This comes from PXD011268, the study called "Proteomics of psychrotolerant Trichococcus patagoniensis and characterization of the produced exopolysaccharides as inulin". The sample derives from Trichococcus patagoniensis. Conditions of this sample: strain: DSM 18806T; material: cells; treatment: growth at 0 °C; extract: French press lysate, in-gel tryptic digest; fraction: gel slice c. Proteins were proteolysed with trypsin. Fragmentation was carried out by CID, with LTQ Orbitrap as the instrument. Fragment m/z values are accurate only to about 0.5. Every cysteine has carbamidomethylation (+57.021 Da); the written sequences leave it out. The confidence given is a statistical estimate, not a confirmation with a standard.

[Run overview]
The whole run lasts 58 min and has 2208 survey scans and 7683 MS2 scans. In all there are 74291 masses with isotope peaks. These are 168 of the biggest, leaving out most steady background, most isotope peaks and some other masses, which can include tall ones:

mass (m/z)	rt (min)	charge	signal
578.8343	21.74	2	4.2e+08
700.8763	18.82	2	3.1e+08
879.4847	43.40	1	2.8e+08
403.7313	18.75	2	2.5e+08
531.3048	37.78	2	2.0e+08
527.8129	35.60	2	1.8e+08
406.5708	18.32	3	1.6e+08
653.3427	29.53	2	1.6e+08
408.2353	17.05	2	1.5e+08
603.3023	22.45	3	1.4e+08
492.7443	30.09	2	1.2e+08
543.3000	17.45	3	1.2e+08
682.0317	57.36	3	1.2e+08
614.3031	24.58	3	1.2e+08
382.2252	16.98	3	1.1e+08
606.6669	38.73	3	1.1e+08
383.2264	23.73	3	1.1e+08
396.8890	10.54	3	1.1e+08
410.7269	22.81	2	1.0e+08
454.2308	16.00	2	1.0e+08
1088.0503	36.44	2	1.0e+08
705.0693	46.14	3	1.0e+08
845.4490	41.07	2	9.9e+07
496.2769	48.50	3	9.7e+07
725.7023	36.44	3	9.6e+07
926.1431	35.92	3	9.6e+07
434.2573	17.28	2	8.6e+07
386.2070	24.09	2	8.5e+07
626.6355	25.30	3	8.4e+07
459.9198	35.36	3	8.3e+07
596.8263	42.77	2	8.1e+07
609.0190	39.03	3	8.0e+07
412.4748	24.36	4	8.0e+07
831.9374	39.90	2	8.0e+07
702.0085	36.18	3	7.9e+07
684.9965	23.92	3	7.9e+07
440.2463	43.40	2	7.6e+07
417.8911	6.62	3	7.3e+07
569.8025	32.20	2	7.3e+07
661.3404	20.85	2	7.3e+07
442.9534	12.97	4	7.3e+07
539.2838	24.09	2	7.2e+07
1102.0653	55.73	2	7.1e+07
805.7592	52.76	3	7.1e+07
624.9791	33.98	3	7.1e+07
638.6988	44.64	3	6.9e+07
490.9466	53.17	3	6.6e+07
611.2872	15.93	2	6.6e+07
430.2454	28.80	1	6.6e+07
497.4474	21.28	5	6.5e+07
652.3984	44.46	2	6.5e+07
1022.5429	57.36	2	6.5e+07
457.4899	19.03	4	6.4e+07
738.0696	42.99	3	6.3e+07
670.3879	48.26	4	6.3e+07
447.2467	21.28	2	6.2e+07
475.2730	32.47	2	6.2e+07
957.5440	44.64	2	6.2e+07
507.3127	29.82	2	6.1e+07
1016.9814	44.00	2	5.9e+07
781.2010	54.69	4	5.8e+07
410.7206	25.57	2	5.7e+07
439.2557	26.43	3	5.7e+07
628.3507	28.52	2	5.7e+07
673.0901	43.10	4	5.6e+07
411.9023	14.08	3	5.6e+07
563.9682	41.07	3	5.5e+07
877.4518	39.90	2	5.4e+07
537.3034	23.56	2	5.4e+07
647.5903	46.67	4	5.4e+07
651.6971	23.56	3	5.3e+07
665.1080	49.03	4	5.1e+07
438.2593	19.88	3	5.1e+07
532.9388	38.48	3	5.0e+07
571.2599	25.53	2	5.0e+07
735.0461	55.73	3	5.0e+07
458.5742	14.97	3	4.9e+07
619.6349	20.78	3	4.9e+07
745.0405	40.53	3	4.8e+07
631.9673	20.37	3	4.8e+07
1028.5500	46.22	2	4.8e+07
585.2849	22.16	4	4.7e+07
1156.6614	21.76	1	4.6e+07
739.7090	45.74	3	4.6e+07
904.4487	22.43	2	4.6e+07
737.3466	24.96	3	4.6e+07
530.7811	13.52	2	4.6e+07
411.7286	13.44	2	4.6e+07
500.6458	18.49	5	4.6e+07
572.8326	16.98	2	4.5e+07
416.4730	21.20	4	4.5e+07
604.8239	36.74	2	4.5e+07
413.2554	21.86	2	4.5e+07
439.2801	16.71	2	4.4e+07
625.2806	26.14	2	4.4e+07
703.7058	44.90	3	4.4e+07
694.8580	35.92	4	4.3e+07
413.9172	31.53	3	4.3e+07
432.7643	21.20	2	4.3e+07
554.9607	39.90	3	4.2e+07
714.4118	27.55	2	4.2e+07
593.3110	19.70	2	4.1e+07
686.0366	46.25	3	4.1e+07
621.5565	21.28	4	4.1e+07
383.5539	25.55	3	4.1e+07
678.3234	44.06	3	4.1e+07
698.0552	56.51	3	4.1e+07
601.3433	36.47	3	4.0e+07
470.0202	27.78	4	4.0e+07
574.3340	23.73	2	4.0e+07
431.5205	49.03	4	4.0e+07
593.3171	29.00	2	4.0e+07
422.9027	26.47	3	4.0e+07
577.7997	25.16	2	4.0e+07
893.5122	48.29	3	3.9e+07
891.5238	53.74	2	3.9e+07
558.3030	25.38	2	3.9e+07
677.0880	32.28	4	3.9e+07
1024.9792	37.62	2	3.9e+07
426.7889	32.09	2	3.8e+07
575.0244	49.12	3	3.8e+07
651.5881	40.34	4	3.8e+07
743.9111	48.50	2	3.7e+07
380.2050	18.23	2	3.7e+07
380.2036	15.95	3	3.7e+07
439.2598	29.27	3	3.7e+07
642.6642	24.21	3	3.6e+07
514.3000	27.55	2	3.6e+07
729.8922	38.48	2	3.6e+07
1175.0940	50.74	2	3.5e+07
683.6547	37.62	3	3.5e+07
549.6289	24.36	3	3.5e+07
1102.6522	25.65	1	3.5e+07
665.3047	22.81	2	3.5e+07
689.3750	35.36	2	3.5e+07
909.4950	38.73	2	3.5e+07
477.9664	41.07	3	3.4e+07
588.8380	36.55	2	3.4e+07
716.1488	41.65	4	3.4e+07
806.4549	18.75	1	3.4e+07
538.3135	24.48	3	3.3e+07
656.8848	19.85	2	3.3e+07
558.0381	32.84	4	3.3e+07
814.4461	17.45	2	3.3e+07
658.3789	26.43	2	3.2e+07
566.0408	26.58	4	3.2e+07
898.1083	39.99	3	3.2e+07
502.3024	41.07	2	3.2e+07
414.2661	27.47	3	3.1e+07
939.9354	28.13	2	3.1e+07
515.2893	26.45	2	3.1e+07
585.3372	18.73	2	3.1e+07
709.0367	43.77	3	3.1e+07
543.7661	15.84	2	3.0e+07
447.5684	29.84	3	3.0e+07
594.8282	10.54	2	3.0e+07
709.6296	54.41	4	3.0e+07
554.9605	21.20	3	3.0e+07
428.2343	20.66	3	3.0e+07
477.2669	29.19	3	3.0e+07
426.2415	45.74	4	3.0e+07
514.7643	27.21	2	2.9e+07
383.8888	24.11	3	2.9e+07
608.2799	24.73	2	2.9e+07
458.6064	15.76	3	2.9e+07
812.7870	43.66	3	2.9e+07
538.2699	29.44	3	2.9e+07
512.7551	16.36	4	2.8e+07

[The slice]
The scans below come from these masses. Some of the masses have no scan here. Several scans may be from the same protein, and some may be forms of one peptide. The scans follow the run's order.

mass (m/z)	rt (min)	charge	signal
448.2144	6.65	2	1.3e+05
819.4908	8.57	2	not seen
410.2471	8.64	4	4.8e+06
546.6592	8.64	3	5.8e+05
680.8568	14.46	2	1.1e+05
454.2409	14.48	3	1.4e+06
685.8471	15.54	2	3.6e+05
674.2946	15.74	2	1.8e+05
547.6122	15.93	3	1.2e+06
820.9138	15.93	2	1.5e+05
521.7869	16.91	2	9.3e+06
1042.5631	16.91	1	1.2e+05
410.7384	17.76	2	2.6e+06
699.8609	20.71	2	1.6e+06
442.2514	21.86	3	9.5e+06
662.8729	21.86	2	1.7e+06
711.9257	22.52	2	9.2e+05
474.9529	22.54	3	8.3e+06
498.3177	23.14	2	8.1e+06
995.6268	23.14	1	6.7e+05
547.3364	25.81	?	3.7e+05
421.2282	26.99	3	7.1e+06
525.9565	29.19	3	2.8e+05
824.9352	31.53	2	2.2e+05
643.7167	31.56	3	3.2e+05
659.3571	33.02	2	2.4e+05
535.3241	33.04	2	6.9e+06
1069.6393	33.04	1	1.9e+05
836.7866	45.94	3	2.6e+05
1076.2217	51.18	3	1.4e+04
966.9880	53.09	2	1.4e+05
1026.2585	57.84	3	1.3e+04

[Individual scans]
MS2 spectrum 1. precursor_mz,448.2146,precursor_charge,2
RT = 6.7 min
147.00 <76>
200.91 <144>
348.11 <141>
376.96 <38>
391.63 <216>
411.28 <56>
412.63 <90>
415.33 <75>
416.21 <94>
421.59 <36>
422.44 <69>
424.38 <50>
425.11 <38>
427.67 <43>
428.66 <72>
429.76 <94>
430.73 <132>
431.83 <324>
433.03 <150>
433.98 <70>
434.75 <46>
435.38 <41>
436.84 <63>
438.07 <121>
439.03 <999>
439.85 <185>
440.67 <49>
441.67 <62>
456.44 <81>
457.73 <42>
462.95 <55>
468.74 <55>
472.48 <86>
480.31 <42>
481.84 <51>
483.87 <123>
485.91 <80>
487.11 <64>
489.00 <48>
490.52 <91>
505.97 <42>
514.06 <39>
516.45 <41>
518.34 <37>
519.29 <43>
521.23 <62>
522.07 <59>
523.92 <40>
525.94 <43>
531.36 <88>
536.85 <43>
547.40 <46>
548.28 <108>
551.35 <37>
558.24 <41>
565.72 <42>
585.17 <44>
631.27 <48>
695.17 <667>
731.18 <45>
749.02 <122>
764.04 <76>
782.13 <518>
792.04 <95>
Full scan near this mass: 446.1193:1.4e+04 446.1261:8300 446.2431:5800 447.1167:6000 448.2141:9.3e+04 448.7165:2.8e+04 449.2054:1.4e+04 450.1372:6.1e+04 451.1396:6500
Peak identities: 147.00 is y1, 200.91 is b2, 348.11 is b3 or y6++, 391.63 is y7++, 439.03 is precursor-H2O++, 462.95 is b4, 548.28 is y5, 695.17 is y6, 731.18 is b7-H2O, 749.02 is b7, 782.13 is y7
First choice: LSM[+15.9949]DSAQK
Posterior probability: 95%

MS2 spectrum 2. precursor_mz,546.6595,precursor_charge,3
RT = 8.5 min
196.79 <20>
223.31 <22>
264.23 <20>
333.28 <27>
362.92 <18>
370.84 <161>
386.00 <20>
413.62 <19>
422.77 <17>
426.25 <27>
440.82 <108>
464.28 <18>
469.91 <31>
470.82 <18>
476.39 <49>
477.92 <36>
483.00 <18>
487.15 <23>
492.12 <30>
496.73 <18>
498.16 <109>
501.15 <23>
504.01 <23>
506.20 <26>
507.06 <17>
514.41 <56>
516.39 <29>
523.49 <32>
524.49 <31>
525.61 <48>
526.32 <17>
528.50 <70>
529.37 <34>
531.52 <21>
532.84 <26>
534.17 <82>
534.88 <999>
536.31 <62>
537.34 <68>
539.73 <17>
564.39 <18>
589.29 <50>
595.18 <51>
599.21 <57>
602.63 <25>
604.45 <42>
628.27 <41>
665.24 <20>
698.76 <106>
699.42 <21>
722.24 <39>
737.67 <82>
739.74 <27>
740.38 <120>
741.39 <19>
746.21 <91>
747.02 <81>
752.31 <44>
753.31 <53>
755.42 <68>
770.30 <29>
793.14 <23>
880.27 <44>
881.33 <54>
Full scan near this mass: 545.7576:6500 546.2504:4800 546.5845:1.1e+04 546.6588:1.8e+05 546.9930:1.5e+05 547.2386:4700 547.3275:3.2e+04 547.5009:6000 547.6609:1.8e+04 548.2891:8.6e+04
Peak identities: 370.84 is y7++, 440.82 is b8-H2O++, 514.41 is y5, 534.88 is y10++, 698.76 is y13++, 737.67 is b14-H2O++, 740.38 is y7, 741.39 is y7 isotope, 746.21 is b14++ or y14-H2O++, 755.42 is y14++, 770.30 is b7
First choice: QLAKETVKPEKPAAK
Posterior probability: 99%

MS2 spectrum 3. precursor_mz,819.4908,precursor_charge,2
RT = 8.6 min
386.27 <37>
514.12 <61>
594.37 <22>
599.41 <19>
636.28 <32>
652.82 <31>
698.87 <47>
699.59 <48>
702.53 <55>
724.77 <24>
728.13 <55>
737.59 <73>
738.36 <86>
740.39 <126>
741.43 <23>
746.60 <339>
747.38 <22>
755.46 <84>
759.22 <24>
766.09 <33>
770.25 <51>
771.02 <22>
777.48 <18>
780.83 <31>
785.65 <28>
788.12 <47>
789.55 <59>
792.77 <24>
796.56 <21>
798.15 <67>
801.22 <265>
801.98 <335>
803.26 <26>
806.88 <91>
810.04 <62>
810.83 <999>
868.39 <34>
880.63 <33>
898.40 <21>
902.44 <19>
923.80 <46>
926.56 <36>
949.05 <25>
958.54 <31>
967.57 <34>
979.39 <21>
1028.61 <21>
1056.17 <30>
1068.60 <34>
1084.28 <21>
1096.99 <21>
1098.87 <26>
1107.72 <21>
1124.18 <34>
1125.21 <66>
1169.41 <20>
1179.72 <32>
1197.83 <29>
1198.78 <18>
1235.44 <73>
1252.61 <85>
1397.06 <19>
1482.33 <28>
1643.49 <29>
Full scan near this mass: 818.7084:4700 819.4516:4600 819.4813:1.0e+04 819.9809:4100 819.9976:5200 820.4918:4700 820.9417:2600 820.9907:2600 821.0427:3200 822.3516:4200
Same neutral mass as scan 2, in a different charge state and at about the same time. The peaks in common include scan 2's b7, y5, y7, y13++ and y14++.
Peak identities: 386.27 is y4, 514.12 is y5, 698.87 is y13++, 740.39 is y7, 741.43 is y7 isotope, 746.60 is b14++ or y14-H2O++, 755.46 is y14++, 770.25 is b7, 810.83 is precursor-H2O++, 868.39 is y8, 898.40 is b8, 1068.60 is y10, 1179.72 is y11-H2O, 1252.61 is b11
First choice: QLAKETVKPEKPAAK
Posterior probability: 99%

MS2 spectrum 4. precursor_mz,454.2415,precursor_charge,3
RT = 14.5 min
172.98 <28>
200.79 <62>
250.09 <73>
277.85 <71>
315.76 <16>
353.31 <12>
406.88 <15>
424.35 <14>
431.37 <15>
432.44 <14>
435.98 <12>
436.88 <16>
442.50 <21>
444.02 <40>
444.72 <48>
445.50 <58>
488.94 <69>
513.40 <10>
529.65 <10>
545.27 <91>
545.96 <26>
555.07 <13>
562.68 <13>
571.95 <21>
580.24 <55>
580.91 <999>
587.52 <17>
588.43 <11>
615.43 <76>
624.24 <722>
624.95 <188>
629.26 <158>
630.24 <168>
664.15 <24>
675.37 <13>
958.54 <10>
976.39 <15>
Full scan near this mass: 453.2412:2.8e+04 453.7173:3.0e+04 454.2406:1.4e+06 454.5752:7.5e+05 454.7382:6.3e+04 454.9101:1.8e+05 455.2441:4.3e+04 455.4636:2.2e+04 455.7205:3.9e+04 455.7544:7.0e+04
Peak identities: 172.98 is a2, 488.94 is y8++, 545.27 is y9++, 571.95 is y10-H2O++, 580.91 is y10++, 615.43 is b6, 624.24 is y11++
First choice: ISAIETAKENER
Posterior probability: 99%

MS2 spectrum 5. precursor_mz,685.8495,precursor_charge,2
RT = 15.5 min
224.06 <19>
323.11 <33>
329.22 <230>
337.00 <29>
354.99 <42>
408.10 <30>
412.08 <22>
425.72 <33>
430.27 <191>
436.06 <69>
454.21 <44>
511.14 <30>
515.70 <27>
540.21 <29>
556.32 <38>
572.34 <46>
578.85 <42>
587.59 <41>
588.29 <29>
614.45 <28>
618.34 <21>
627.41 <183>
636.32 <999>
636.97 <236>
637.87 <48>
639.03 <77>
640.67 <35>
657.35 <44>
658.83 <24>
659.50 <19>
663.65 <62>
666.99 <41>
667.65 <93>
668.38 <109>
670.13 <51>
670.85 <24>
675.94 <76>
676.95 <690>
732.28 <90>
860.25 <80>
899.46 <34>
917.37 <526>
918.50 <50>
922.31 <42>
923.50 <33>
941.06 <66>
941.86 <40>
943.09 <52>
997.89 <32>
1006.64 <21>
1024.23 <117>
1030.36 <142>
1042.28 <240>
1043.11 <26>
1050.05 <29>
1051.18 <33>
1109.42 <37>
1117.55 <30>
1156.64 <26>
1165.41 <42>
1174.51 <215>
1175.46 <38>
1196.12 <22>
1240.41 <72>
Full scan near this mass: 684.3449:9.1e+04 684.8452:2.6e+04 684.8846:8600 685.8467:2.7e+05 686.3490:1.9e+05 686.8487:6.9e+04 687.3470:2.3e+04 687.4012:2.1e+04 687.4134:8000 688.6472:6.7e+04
Peak identities: no assignments
First choice: none found

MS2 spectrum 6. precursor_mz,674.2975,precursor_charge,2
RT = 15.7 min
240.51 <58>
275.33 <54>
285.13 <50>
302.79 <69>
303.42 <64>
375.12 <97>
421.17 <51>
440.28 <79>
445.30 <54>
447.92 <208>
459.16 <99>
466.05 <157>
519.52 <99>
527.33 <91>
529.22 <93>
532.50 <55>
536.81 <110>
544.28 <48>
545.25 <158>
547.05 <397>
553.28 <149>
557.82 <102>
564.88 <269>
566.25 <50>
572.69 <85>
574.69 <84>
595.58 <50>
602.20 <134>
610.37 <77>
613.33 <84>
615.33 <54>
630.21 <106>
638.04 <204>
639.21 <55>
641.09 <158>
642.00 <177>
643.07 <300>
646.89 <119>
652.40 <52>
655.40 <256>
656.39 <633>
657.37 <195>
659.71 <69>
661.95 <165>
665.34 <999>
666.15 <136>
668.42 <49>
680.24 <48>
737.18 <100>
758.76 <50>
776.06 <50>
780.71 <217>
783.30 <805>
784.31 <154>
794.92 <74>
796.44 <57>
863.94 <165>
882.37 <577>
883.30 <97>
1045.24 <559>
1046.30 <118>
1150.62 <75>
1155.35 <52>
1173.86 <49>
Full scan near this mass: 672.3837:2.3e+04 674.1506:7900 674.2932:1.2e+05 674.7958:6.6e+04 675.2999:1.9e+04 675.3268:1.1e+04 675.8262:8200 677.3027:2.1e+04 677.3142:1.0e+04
Peak identities: 447.92 is b5-H2O or y3-H2O, 466.05 is b5 or y3, 547.05 is b6-H2O, 553.28 is y4, 602.20 is y10++, 665.34 is precursor-H2O++, 668.42 is y5, 680.24 is b7, 783.30 is y6, 784.31 is y6 isotope, 882.37 is y7, 883.30 is y7 isotope, 1045.24 is y8 or b10, 1155.35 is b11-H2O
First choice: GSGTYVDDSYQR
Posterior probability: 99%

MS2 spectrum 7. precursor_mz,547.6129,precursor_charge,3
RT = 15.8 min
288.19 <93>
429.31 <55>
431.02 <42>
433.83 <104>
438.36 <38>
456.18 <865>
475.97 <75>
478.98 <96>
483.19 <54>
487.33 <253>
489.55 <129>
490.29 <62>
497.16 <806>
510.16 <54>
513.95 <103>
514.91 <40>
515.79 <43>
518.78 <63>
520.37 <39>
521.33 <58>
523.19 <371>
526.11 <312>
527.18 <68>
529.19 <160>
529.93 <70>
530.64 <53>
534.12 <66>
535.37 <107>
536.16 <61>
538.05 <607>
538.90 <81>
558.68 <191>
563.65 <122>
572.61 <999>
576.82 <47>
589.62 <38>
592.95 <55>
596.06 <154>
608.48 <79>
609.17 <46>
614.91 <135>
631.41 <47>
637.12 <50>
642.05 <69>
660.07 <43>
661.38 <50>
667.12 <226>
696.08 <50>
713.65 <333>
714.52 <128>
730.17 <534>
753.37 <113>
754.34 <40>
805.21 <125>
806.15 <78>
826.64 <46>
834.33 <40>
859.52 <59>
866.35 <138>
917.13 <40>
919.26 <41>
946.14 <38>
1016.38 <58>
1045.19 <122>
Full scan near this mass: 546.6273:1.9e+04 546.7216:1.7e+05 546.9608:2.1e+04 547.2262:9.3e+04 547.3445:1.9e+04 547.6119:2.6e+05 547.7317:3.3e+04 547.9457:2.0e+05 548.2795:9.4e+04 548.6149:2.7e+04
Peak identities: 456.18 is y9++, 487.33 is b8++, 497.16 is y5, 513.95 is y10++ or b9-H2O++, 523.19 is b9++, 563.65 is b10-H2O++, 572.61 is b10++, 596.06 is y6, 614.91 is b5, 667.12 is y7, 730.17 is b6, 1045.19 is b9
First choice: KVEEEDPM[+15.9949]AVPPGVK
Posterior probability: 90%

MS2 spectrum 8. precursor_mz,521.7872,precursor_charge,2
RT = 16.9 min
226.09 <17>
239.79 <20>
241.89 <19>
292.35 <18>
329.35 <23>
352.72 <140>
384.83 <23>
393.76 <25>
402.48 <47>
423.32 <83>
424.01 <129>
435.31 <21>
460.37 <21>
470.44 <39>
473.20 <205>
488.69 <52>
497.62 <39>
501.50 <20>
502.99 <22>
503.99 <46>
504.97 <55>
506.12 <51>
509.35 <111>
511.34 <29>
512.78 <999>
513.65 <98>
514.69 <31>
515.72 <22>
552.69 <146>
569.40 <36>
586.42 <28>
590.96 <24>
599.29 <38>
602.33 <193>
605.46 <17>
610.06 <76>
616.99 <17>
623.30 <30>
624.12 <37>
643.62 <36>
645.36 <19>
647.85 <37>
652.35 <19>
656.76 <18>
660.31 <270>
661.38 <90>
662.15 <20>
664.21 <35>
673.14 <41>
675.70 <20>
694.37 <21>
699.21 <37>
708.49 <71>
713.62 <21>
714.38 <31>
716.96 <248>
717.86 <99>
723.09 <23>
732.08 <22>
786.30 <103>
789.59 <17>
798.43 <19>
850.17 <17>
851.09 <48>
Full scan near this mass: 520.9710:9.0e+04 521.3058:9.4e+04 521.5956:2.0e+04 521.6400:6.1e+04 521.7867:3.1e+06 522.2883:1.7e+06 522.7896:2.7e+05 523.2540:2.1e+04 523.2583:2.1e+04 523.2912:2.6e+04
Peak identities: 423.32 is b4-H2O, 424.01 is b4-NH3, 473.20 is y4, 512.78 is precursor-H2O++, 602.33 is y5, 623.30 is b6-H2O, 786.30 is y7
First choice: QQLAEANLR
Posterior probability: 99%

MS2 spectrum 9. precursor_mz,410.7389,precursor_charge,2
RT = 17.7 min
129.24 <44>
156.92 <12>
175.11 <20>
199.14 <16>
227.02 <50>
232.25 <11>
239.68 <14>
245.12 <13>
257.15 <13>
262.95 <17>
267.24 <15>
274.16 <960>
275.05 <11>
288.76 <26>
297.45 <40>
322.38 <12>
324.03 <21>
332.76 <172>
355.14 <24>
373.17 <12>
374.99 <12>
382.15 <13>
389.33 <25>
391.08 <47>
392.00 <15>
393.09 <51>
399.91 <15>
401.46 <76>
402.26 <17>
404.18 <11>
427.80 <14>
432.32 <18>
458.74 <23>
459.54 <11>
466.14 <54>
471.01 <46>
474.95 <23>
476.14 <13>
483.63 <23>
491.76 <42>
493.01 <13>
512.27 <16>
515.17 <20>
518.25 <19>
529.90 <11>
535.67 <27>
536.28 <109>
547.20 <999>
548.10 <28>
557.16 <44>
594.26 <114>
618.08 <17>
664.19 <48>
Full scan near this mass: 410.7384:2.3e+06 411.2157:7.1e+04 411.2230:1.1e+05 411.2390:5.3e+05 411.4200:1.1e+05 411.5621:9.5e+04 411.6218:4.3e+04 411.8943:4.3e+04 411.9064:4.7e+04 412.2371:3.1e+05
Peak identities: 175.11 is y1, 274.16 is y2, 332.76 is y5++, 389.33 is y3, 536.28 is y4, 547.20 is b5, 548.10 is b5 isotope
First choice: GVKFDVR
Posterior probability: 99%

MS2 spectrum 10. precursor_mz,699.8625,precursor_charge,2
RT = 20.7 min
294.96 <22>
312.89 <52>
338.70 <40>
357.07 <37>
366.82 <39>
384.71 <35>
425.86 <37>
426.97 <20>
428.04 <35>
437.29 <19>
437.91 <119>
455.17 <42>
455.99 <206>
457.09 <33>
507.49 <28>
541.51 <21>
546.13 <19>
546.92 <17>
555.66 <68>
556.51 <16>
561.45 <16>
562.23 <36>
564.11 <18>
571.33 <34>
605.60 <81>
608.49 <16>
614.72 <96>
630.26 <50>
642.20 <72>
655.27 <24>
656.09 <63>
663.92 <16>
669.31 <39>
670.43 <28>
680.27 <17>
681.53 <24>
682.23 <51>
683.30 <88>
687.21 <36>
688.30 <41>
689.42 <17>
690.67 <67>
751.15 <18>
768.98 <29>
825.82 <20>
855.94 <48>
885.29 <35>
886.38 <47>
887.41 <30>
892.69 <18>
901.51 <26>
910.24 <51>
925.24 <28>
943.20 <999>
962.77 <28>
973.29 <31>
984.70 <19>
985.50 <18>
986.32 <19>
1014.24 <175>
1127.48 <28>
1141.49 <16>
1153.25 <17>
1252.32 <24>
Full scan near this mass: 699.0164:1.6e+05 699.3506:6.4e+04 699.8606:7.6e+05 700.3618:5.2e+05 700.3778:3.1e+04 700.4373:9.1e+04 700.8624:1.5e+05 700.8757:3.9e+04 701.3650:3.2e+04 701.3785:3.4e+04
Peak identities: 357.07 is a4, 428.04 is a5, 437.91 is b5-H2O, 455.99 is b5, 457.09 is b5 isotope, 605.60 is y12-H2O++, 614.72 is y12++, 630.26 is y6, 690.67 is precursor-H2O++, 925.24 is y9-H2O, 943.20 is y9, 1014.24 is y10, 1127.48 is y11, 1252.32 is b13
First choice: AVTLAPSEGPDDVK
Posterior probability: 99%

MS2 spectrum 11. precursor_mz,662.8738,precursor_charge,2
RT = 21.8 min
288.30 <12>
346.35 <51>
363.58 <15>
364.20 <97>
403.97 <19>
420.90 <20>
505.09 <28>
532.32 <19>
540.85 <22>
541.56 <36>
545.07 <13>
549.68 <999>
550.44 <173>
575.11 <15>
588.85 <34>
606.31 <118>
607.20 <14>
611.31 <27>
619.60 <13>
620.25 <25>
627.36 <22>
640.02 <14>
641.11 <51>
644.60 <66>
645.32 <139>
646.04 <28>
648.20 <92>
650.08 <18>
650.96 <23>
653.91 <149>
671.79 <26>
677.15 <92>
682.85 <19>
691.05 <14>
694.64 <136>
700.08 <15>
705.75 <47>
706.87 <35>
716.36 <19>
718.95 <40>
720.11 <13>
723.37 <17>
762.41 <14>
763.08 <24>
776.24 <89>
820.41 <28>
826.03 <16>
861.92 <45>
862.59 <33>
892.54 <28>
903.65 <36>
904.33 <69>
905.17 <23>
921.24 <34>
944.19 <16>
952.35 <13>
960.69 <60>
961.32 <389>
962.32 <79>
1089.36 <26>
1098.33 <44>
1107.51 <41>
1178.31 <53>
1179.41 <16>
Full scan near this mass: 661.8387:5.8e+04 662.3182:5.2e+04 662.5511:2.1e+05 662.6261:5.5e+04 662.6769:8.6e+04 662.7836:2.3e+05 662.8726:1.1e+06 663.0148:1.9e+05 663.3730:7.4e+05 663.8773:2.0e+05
Peak identities: 364.20 is b3, 505.09 is y4, 549.68 is y10++, 606.31 is y5 or y11++, 620.25 is a6, 648.20 is b6, 653.91 is precursor-H2O++, 677.15 is y6, 776.24 is y7, 820.41 is b8, 921.24 is b9, 961.32 is y9, 962.32 is y9 isotope, 1089.36 is b10-H2O, 1098.33 is y10, 1107.51 is b10, 1178.31 is b11, 1179.41 is b11 isotope
First choice: LLHGQVATTWAK
Posterior probability: 99%

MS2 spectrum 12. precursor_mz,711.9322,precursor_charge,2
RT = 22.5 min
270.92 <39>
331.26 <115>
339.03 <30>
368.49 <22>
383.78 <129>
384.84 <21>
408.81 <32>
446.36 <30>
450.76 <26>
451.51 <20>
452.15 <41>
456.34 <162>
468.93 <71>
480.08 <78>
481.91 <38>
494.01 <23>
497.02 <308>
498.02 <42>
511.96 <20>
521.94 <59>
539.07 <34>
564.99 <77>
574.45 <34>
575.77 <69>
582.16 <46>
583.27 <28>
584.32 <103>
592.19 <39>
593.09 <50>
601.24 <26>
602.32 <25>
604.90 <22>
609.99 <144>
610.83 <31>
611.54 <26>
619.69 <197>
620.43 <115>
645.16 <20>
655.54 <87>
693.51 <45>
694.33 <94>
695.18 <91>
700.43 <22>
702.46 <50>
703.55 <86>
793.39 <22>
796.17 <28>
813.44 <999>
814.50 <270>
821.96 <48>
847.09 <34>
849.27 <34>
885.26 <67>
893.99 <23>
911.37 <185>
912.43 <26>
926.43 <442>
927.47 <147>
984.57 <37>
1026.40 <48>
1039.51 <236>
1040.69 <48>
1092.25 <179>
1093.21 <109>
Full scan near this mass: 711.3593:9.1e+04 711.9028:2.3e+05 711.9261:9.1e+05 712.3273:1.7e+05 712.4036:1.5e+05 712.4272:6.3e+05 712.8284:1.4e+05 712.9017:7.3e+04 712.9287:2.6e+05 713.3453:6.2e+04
Peak identities: 331.26 is y3, 383.78 is b4, 384.84 is b4 isotope, 480.08 is b5-NH3, 497.02 is b5, 498.02 is b5 isotope, 582.16 is a6, 584.32 is y11++, 592.19 is b6-H2O, 593.09 is b6-NH3, 609.99 is b6, 610.83 is b6 isotope, 619.69 is y12++, 645.16 is y6, 655.54 is y13++, 703.55 is precursor-NH3++, 796.17 is y8-NH3, 813.44 is y8, 814.50 is y8 isotope, 849.27 is b9, 926.43 is y9, 927.47 is y9 isotope, 1039.51 is y10, 1040.69 is y10 isotope, 1092.25 is b11, 1093.21 is b11 isotope
First choice: IAAQILPAAKDGVR
Posterior probability: 99%

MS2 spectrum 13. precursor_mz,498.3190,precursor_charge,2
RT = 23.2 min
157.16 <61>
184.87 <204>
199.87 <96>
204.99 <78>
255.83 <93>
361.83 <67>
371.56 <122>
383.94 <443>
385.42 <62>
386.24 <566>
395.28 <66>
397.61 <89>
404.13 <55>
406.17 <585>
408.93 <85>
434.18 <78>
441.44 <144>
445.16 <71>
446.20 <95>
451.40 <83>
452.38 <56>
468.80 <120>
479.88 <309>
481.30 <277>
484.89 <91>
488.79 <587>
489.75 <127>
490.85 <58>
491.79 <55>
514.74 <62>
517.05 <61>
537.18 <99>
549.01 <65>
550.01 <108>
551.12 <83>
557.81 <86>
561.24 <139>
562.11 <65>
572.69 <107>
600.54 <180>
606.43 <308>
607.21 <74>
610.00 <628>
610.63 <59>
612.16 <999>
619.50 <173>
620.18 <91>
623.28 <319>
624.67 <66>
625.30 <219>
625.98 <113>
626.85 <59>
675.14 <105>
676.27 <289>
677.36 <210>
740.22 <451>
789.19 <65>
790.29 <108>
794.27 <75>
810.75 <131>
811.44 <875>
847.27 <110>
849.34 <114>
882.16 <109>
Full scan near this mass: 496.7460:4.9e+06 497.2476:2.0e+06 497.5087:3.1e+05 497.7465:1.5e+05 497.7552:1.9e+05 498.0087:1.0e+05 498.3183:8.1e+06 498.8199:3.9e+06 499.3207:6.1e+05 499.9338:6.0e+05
Compared with scan 12, this peptide measures about 427.23 Da lighter. Recurring here: that scan's b4, b6 and b9. Moved by the same mass, divided by the ion's charge: that scan's y8 to 386.24 (y4 here), y10 to 612.16 (y6 here), y12++ to 406.17 (y8++ here).
Peak identities: 184.87 is b2, 199.87 is y2-H2O, 255.83 is b3, 383.94 is b4, 386.24 is y4, 406.17 is y8++, 610.00 is b6, 612.16 is y6, 740.22 is y7, 794.27 is y8-NH3, 811.44 is y8, 849.34 is b9, 882.16 is y9
First choice: IAAQILPAAK
Posterior probability: 99%

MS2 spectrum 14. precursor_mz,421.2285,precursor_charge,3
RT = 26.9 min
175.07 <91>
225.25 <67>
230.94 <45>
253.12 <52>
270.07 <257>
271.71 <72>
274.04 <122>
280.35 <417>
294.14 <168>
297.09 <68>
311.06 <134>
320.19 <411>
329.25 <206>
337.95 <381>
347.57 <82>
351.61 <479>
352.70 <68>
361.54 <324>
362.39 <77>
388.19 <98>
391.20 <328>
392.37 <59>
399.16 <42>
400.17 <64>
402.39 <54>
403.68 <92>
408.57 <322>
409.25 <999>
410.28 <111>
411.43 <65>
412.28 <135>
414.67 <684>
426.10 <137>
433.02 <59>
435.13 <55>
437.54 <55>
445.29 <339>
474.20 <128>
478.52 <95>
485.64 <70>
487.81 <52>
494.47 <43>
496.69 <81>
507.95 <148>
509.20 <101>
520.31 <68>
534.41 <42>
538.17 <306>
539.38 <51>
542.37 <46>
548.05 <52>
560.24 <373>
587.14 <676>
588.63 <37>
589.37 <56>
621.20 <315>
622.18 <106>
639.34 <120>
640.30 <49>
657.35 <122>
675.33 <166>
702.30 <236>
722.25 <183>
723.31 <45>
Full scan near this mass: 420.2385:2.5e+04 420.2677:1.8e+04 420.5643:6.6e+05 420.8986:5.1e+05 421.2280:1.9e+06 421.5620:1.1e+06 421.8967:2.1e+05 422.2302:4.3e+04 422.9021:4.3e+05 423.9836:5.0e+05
Peak identities: 175.07 is y1, 253.12 is b2-NH3, 270.07 is b2, 274.04 is y2, 280.35 is y5++, 294.14 is b5++, 329.25 is y6-H2O++, 337.95 is y6++, 351.61 is b6++, 388.19 is y3, 399.16 is b3-H2O, 409.25 is b7++, 445.29 is y4, 474.20 is b4, 496.69 is y9++, 560.24 is y5, 675.33 is y6, 702.30 is b6
First choice: LRFGLDDGNVR
Posterior probability: 99%

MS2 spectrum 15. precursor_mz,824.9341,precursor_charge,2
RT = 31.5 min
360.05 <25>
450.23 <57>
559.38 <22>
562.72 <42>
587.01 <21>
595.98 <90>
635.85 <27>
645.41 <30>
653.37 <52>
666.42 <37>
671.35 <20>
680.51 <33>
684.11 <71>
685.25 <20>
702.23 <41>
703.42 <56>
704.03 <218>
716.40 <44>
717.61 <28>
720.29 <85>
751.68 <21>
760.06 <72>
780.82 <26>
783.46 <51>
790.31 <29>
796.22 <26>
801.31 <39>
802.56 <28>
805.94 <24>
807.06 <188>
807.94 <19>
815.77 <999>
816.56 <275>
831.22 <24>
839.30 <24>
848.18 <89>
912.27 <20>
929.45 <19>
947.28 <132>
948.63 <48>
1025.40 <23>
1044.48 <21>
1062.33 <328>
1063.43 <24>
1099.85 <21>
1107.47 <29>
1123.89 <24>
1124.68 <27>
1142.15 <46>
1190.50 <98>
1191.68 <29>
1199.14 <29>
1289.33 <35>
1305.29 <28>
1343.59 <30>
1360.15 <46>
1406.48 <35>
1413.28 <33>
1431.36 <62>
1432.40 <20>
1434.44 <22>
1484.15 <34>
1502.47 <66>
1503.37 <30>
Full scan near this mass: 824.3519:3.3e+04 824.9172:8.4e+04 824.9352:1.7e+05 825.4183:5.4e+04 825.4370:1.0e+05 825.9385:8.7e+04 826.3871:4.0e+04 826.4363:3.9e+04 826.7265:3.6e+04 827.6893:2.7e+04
Peak identities: 360.05 is y4, 587.01 is b5, 595.98 is y11++, 653.37 is y12++, 684.11 is b6-H2O, 704.03 is y13++, 720.29 is y7, 801.31 is b7, 815.77 is precursor-H2O++, 831.22 is y8-NH3, 848.18 is y8, 912.27 is b8-NH3, 947.28 is y9, 1025.40 is b9-H2O, 1044.48 is y10-H2O, 1062.33 is y10, 1063.43 is y10 isotope, 1190.50 is y11, 1191.68 is y11 isotope, 1289.33 is b11, 1406.48 is y13, 1431.36 is b13, 1432.40 is b13 isotope
First choice: EITDKDVQNVFAAAK
Posterior probability: 99%

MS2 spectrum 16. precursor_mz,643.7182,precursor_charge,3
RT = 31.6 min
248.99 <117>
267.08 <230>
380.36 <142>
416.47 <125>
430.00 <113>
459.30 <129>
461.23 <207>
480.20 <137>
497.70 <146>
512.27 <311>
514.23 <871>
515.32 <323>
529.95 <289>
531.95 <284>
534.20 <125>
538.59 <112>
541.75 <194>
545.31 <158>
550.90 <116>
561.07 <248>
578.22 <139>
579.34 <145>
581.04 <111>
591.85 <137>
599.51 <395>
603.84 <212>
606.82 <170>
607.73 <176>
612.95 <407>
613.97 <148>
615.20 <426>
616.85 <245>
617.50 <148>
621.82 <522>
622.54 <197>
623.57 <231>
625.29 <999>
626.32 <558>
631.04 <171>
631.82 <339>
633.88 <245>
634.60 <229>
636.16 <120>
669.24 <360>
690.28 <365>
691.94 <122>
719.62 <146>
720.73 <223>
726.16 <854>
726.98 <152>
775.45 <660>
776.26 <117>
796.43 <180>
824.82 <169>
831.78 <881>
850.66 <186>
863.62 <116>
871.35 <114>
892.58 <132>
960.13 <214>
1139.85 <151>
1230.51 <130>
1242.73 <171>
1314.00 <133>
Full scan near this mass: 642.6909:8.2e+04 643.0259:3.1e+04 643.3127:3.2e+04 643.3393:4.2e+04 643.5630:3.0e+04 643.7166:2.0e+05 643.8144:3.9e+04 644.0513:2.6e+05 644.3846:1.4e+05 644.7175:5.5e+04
Peak identities: 267.08 is b2, 380.36 is b3, 459.30 is y5, 461.23 is b4-H2O, 529.95 is b10++, 541.75 is y11++, 621.82 is b12-H2O++, 631.04 is b12++, 633.88 is y13++, 669.24 is y7, 690.28 is y14++, 726.16 is y15++, 775.45 is y16++, 831.78 is y17++, 871.35 is y9, 1242.73 is b12-H2O
First choice: EHLVAIKGPLTTPIGGGIR
Posterior probability: 99%

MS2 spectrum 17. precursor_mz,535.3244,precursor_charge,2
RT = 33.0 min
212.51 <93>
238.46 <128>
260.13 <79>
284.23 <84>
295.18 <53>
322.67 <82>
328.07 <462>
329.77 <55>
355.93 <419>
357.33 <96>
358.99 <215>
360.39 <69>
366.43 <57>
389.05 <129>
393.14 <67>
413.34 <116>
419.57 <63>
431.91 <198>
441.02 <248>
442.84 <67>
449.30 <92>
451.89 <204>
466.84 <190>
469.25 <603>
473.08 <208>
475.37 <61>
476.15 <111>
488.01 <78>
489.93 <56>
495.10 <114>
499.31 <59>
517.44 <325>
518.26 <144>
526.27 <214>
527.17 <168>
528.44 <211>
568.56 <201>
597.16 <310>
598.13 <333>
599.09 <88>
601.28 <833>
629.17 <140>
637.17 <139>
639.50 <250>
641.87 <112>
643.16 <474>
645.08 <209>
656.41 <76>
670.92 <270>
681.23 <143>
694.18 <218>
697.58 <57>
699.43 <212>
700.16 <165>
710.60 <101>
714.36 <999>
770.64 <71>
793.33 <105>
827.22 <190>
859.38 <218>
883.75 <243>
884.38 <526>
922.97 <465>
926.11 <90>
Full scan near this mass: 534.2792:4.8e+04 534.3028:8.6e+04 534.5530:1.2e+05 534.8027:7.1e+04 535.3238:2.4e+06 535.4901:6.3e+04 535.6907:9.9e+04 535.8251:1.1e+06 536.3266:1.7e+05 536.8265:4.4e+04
Peak identities: 260.13 is y2, 355.93 is b5, 358.99 is y3, 442.84 is y8++, 469.25 is b6, 473.08 is y4, 526.27 is precursor-H2O++, 597.16 is b7, 601.28 is y5, 694.18 is b8-NH3, 714.36 is y6, 793.33 is b9-NH3, 827.22 is y7, 884.38 is y8
First choice: GGAGLIQNVLK
Posterior probability: 99%

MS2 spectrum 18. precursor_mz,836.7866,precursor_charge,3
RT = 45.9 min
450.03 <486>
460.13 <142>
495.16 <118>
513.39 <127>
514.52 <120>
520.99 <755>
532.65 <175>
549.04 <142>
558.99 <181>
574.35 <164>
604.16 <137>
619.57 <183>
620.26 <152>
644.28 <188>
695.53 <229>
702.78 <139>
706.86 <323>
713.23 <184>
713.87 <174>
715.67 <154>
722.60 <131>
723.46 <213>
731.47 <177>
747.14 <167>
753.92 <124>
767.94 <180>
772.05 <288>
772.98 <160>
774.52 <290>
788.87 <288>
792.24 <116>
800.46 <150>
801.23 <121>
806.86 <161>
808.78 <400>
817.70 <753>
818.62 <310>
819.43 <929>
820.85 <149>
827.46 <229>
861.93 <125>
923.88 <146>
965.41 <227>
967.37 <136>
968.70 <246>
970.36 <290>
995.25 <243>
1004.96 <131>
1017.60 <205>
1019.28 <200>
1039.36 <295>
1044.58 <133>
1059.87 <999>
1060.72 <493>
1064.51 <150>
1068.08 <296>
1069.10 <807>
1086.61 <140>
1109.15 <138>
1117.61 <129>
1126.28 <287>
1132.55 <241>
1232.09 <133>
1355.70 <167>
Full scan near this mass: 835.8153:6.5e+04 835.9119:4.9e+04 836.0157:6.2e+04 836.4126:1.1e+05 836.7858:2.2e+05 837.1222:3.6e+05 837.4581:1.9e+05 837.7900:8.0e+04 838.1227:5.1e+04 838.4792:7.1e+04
Peak identities: 723.46 is y13++, 731.47 is y7, 788.87 is y14++, 817.70 is y15++, 965.41 is y9, 1059.87 is y19++ or b19-H2O++
First choice: LYIPEQMGMRNPIYATSIGLIK
Posterior probability: 90%

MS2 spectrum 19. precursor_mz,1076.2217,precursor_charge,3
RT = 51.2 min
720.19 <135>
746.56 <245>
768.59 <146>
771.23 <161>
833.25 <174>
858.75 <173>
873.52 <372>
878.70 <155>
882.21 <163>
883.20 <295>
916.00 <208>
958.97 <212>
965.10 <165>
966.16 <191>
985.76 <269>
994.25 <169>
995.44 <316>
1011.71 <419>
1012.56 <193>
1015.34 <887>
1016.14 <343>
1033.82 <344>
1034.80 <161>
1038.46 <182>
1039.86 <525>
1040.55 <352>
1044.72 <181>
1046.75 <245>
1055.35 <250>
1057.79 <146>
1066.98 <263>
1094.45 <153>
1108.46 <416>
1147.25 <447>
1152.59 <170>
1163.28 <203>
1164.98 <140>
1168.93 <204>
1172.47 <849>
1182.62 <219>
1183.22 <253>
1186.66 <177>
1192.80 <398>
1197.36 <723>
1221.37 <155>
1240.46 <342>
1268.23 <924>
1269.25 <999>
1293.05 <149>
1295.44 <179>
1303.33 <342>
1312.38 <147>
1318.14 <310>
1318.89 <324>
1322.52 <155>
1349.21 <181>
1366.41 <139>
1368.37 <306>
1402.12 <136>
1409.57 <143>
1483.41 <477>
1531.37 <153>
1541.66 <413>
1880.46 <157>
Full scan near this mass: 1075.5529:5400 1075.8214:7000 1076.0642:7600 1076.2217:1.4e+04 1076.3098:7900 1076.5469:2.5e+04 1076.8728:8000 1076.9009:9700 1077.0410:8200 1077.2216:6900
Peak identities: 720.19 is y6, 858.75 is b15++, 883.20 is y7, 958.97 is b17++, 994.25 is y8-NH3, 1015.34 is b18++, 1108.46 is b19++, 1172.47 is b20++, 1197.36 is y9, 1303.33 is b22++, 1368.37 is b23++, 1483.41 is b25++ or y25++, 1531.37 is y26-H2O++
First choice: M[+15.9949]IQKPKGTADIFLQEAEIWQYVEETSR
Posterior probability: 90%

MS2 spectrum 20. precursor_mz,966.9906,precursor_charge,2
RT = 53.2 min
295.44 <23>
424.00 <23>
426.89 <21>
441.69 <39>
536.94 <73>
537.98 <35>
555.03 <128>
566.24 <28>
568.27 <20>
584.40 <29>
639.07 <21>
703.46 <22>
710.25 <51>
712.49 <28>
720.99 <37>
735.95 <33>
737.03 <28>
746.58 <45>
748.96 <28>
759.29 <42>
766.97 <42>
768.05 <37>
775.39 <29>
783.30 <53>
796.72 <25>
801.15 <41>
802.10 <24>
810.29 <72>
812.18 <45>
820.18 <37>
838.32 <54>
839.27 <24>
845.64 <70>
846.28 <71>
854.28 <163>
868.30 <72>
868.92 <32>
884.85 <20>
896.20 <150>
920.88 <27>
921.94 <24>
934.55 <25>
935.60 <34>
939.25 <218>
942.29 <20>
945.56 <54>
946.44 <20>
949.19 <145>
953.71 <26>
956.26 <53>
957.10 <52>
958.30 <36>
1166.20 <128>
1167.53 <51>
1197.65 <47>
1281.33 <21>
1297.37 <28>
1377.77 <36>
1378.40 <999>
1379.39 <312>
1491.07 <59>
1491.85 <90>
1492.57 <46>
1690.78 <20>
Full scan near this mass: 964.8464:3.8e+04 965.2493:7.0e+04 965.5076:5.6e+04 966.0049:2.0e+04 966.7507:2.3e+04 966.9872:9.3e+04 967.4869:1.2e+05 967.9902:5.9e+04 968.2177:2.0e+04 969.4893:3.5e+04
Peak identities: 424.00 is b4-H2O, 555.03 is b5, 810.29 is y14++, 846.28 is b8-H2O, 939.25 is y8-NH3, 949.19 is a9, 956.26 is y8, 1166.20 is y10, 1281.33 is y11, 1378.40 is y12, 1379.39 is y12 isotope, 1491.85 is y13, 1690.78 is y15
First choice: EIAQLPDPIGYVEEMTK
Posterior probability: 99%

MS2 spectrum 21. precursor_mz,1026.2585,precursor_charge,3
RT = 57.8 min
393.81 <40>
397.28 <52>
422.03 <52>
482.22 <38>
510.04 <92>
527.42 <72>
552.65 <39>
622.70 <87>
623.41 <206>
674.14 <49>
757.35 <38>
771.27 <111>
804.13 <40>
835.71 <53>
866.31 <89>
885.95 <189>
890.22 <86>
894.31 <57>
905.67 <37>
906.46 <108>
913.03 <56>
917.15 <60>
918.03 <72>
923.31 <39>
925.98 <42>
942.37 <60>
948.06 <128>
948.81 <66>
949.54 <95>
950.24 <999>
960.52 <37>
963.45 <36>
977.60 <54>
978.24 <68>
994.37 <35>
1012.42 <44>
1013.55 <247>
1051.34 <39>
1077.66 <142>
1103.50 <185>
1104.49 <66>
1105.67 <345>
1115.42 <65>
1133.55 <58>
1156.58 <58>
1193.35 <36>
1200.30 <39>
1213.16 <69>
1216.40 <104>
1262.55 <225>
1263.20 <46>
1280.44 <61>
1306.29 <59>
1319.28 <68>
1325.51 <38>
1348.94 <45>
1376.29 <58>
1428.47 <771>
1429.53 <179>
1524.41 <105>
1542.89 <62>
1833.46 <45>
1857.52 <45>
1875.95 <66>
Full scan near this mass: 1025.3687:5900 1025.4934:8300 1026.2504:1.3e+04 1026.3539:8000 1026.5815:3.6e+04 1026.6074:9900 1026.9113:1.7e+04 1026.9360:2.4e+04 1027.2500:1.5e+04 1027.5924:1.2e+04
Peak identities: 622.70 is y17-H2O+++, 866.31 is b9, 885.95 is y16++, 918.03 is y28+++, 950.24 is y29+++, 978.24 is y18++, 1013.55 is y19++, 1077.66 is y21++, 1105.67 is y22++ or b13-NH3, 1156.58 is y23++, 1213.16 is y24++, 1262.55 is y25++, 1319.28 is y26++, 1376.29 is y28++
First choice: DLPGGIVLTGGAAALPGVVDLAKEIFEINVK
Posterior probability: 90%

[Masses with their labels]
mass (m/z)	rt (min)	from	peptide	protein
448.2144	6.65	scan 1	LSM[+15.9949]DSAQK	PTS system mannose-specific EIIAB component (A0A2T5IL11)
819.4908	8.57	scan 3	QLAKETVKPEKPAAK	sigA
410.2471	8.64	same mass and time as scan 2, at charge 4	QLAKETVKPEKPAAK	sigA
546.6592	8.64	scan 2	QLAKETVKPEKPAAK	sigA
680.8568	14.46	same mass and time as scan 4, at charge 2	ISAIETAKENER	Uncharacterized protein YaaN involved in tellurite resistance (A0A2T5IR40)
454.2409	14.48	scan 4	ISAIETAKENER	Uncharacterized protein YaaN involved in tellurite resistance (A0A2T5IR40)
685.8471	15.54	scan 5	unassigned	-
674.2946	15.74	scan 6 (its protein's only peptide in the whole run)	GSGTYVDDSYQR	GntR family transcriptional regulator (A0A2T5INH6) (rests on one peptide)
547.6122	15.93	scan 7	KVEEEDPM[+15.9949]AVPPGVK	sigA
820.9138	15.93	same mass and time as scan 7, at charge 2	KVEEEDPM[+15.9949]AVPPGVK	sigA
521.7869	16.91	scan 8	QQLAEANLR	sigA
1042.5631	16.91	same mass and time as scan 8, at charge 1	QQLAEANLR	sigA
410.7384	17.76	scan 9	GVKFDVR	PTS system mannose-specific EIIAB component (A0A2T5IL11)
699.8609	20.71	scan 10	AVTLAPSEGPDDVK	PTS system mannose-specific EIIAB component (A0A2T5IL11)
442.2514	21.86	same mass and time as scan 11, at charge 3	LLHGQVATTWAK	PTS system mannose-specific EIIAB component (A0A2T5IL11)
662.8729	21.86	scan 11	LLHGQVATTWAK	PTS system mannose-specific EIIAB component (A0A2T5IL11)
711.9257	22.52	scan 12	IAAQILPAAKDGVR	PTS system mannose-specific EIIAB component (A0A2T5IL11)
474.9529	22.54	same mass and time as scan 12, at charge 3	IAAQILPAAKDGVR	PTS system mannose-specific EIIAB component (A0A2T5IL11)
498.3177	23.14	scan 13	IAAQILPAAK	PTS system mannose-specific EIIAB component (A0A2T5IL11)
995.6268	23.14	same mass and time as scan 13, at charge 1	IAAQILPAAK	PTS system mannose-specific EIIAB component (A0A2T5IL11)
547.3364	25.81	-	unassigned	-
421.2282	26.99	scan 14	LRFGLDDGNVR	sigA
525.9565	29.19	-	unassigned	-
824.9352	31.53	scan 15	EITDKDVQNVFAAAK	ftsA
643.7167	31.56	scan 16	EHLVAIKGPLTTPIGGGIR	Isocitrate dehydrogenase [NADP] (A0A2T5IRE4)
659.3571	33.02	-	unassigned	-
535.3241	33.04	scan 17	GGAGLIQNVLK	proA
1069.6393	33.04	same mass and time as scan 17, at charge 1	GGAGLIQNVLK	proA
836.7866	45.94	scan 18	LYIPEQMGMRNPIYATSIGLIK	ftsA
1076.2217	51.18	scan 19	M[+15.9949]IQKPKGTADIFLQEAEIWQYVEETSR	hisS
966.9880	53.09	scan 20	EIAQLPDPIGYVEEMTK	proA
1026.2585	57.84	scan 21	DLPGGIVLTGGAAALPGVVDLAKEIFEINVK	ftsA

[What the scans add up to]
- Scans 1, 9, 10, 11, 12 and 13: 6 peptides of PTS system mannose-specific EIIAB component (C8U37_10881, A0A2T5IL11). These scans cover residues 32-45, 106-127, 173-184 and 298-304 of its 328 residues.
- Scans 2, 3, 7, 8 and 14: 4 peptides of RNA polymerase sigma factor SigA (sigA, A0A2T5ILM1). These scans cover residues 74-103, 142-150 and 326-336 of its 377 residues.
- Scans 15, 18 and 21: 3 peptides of Cell division protein FtsA (ftsA, A0A2T5IR26). These scans cover residues 116-130 and 332-384 of its 453 residues.
- Scans 17 and 20: 2 peptides of Gamma-glutamyl phosphate reductase (proA, A0A2T5IFT1). These scans cover residues 85-101 and 204-214 of its 416 residues.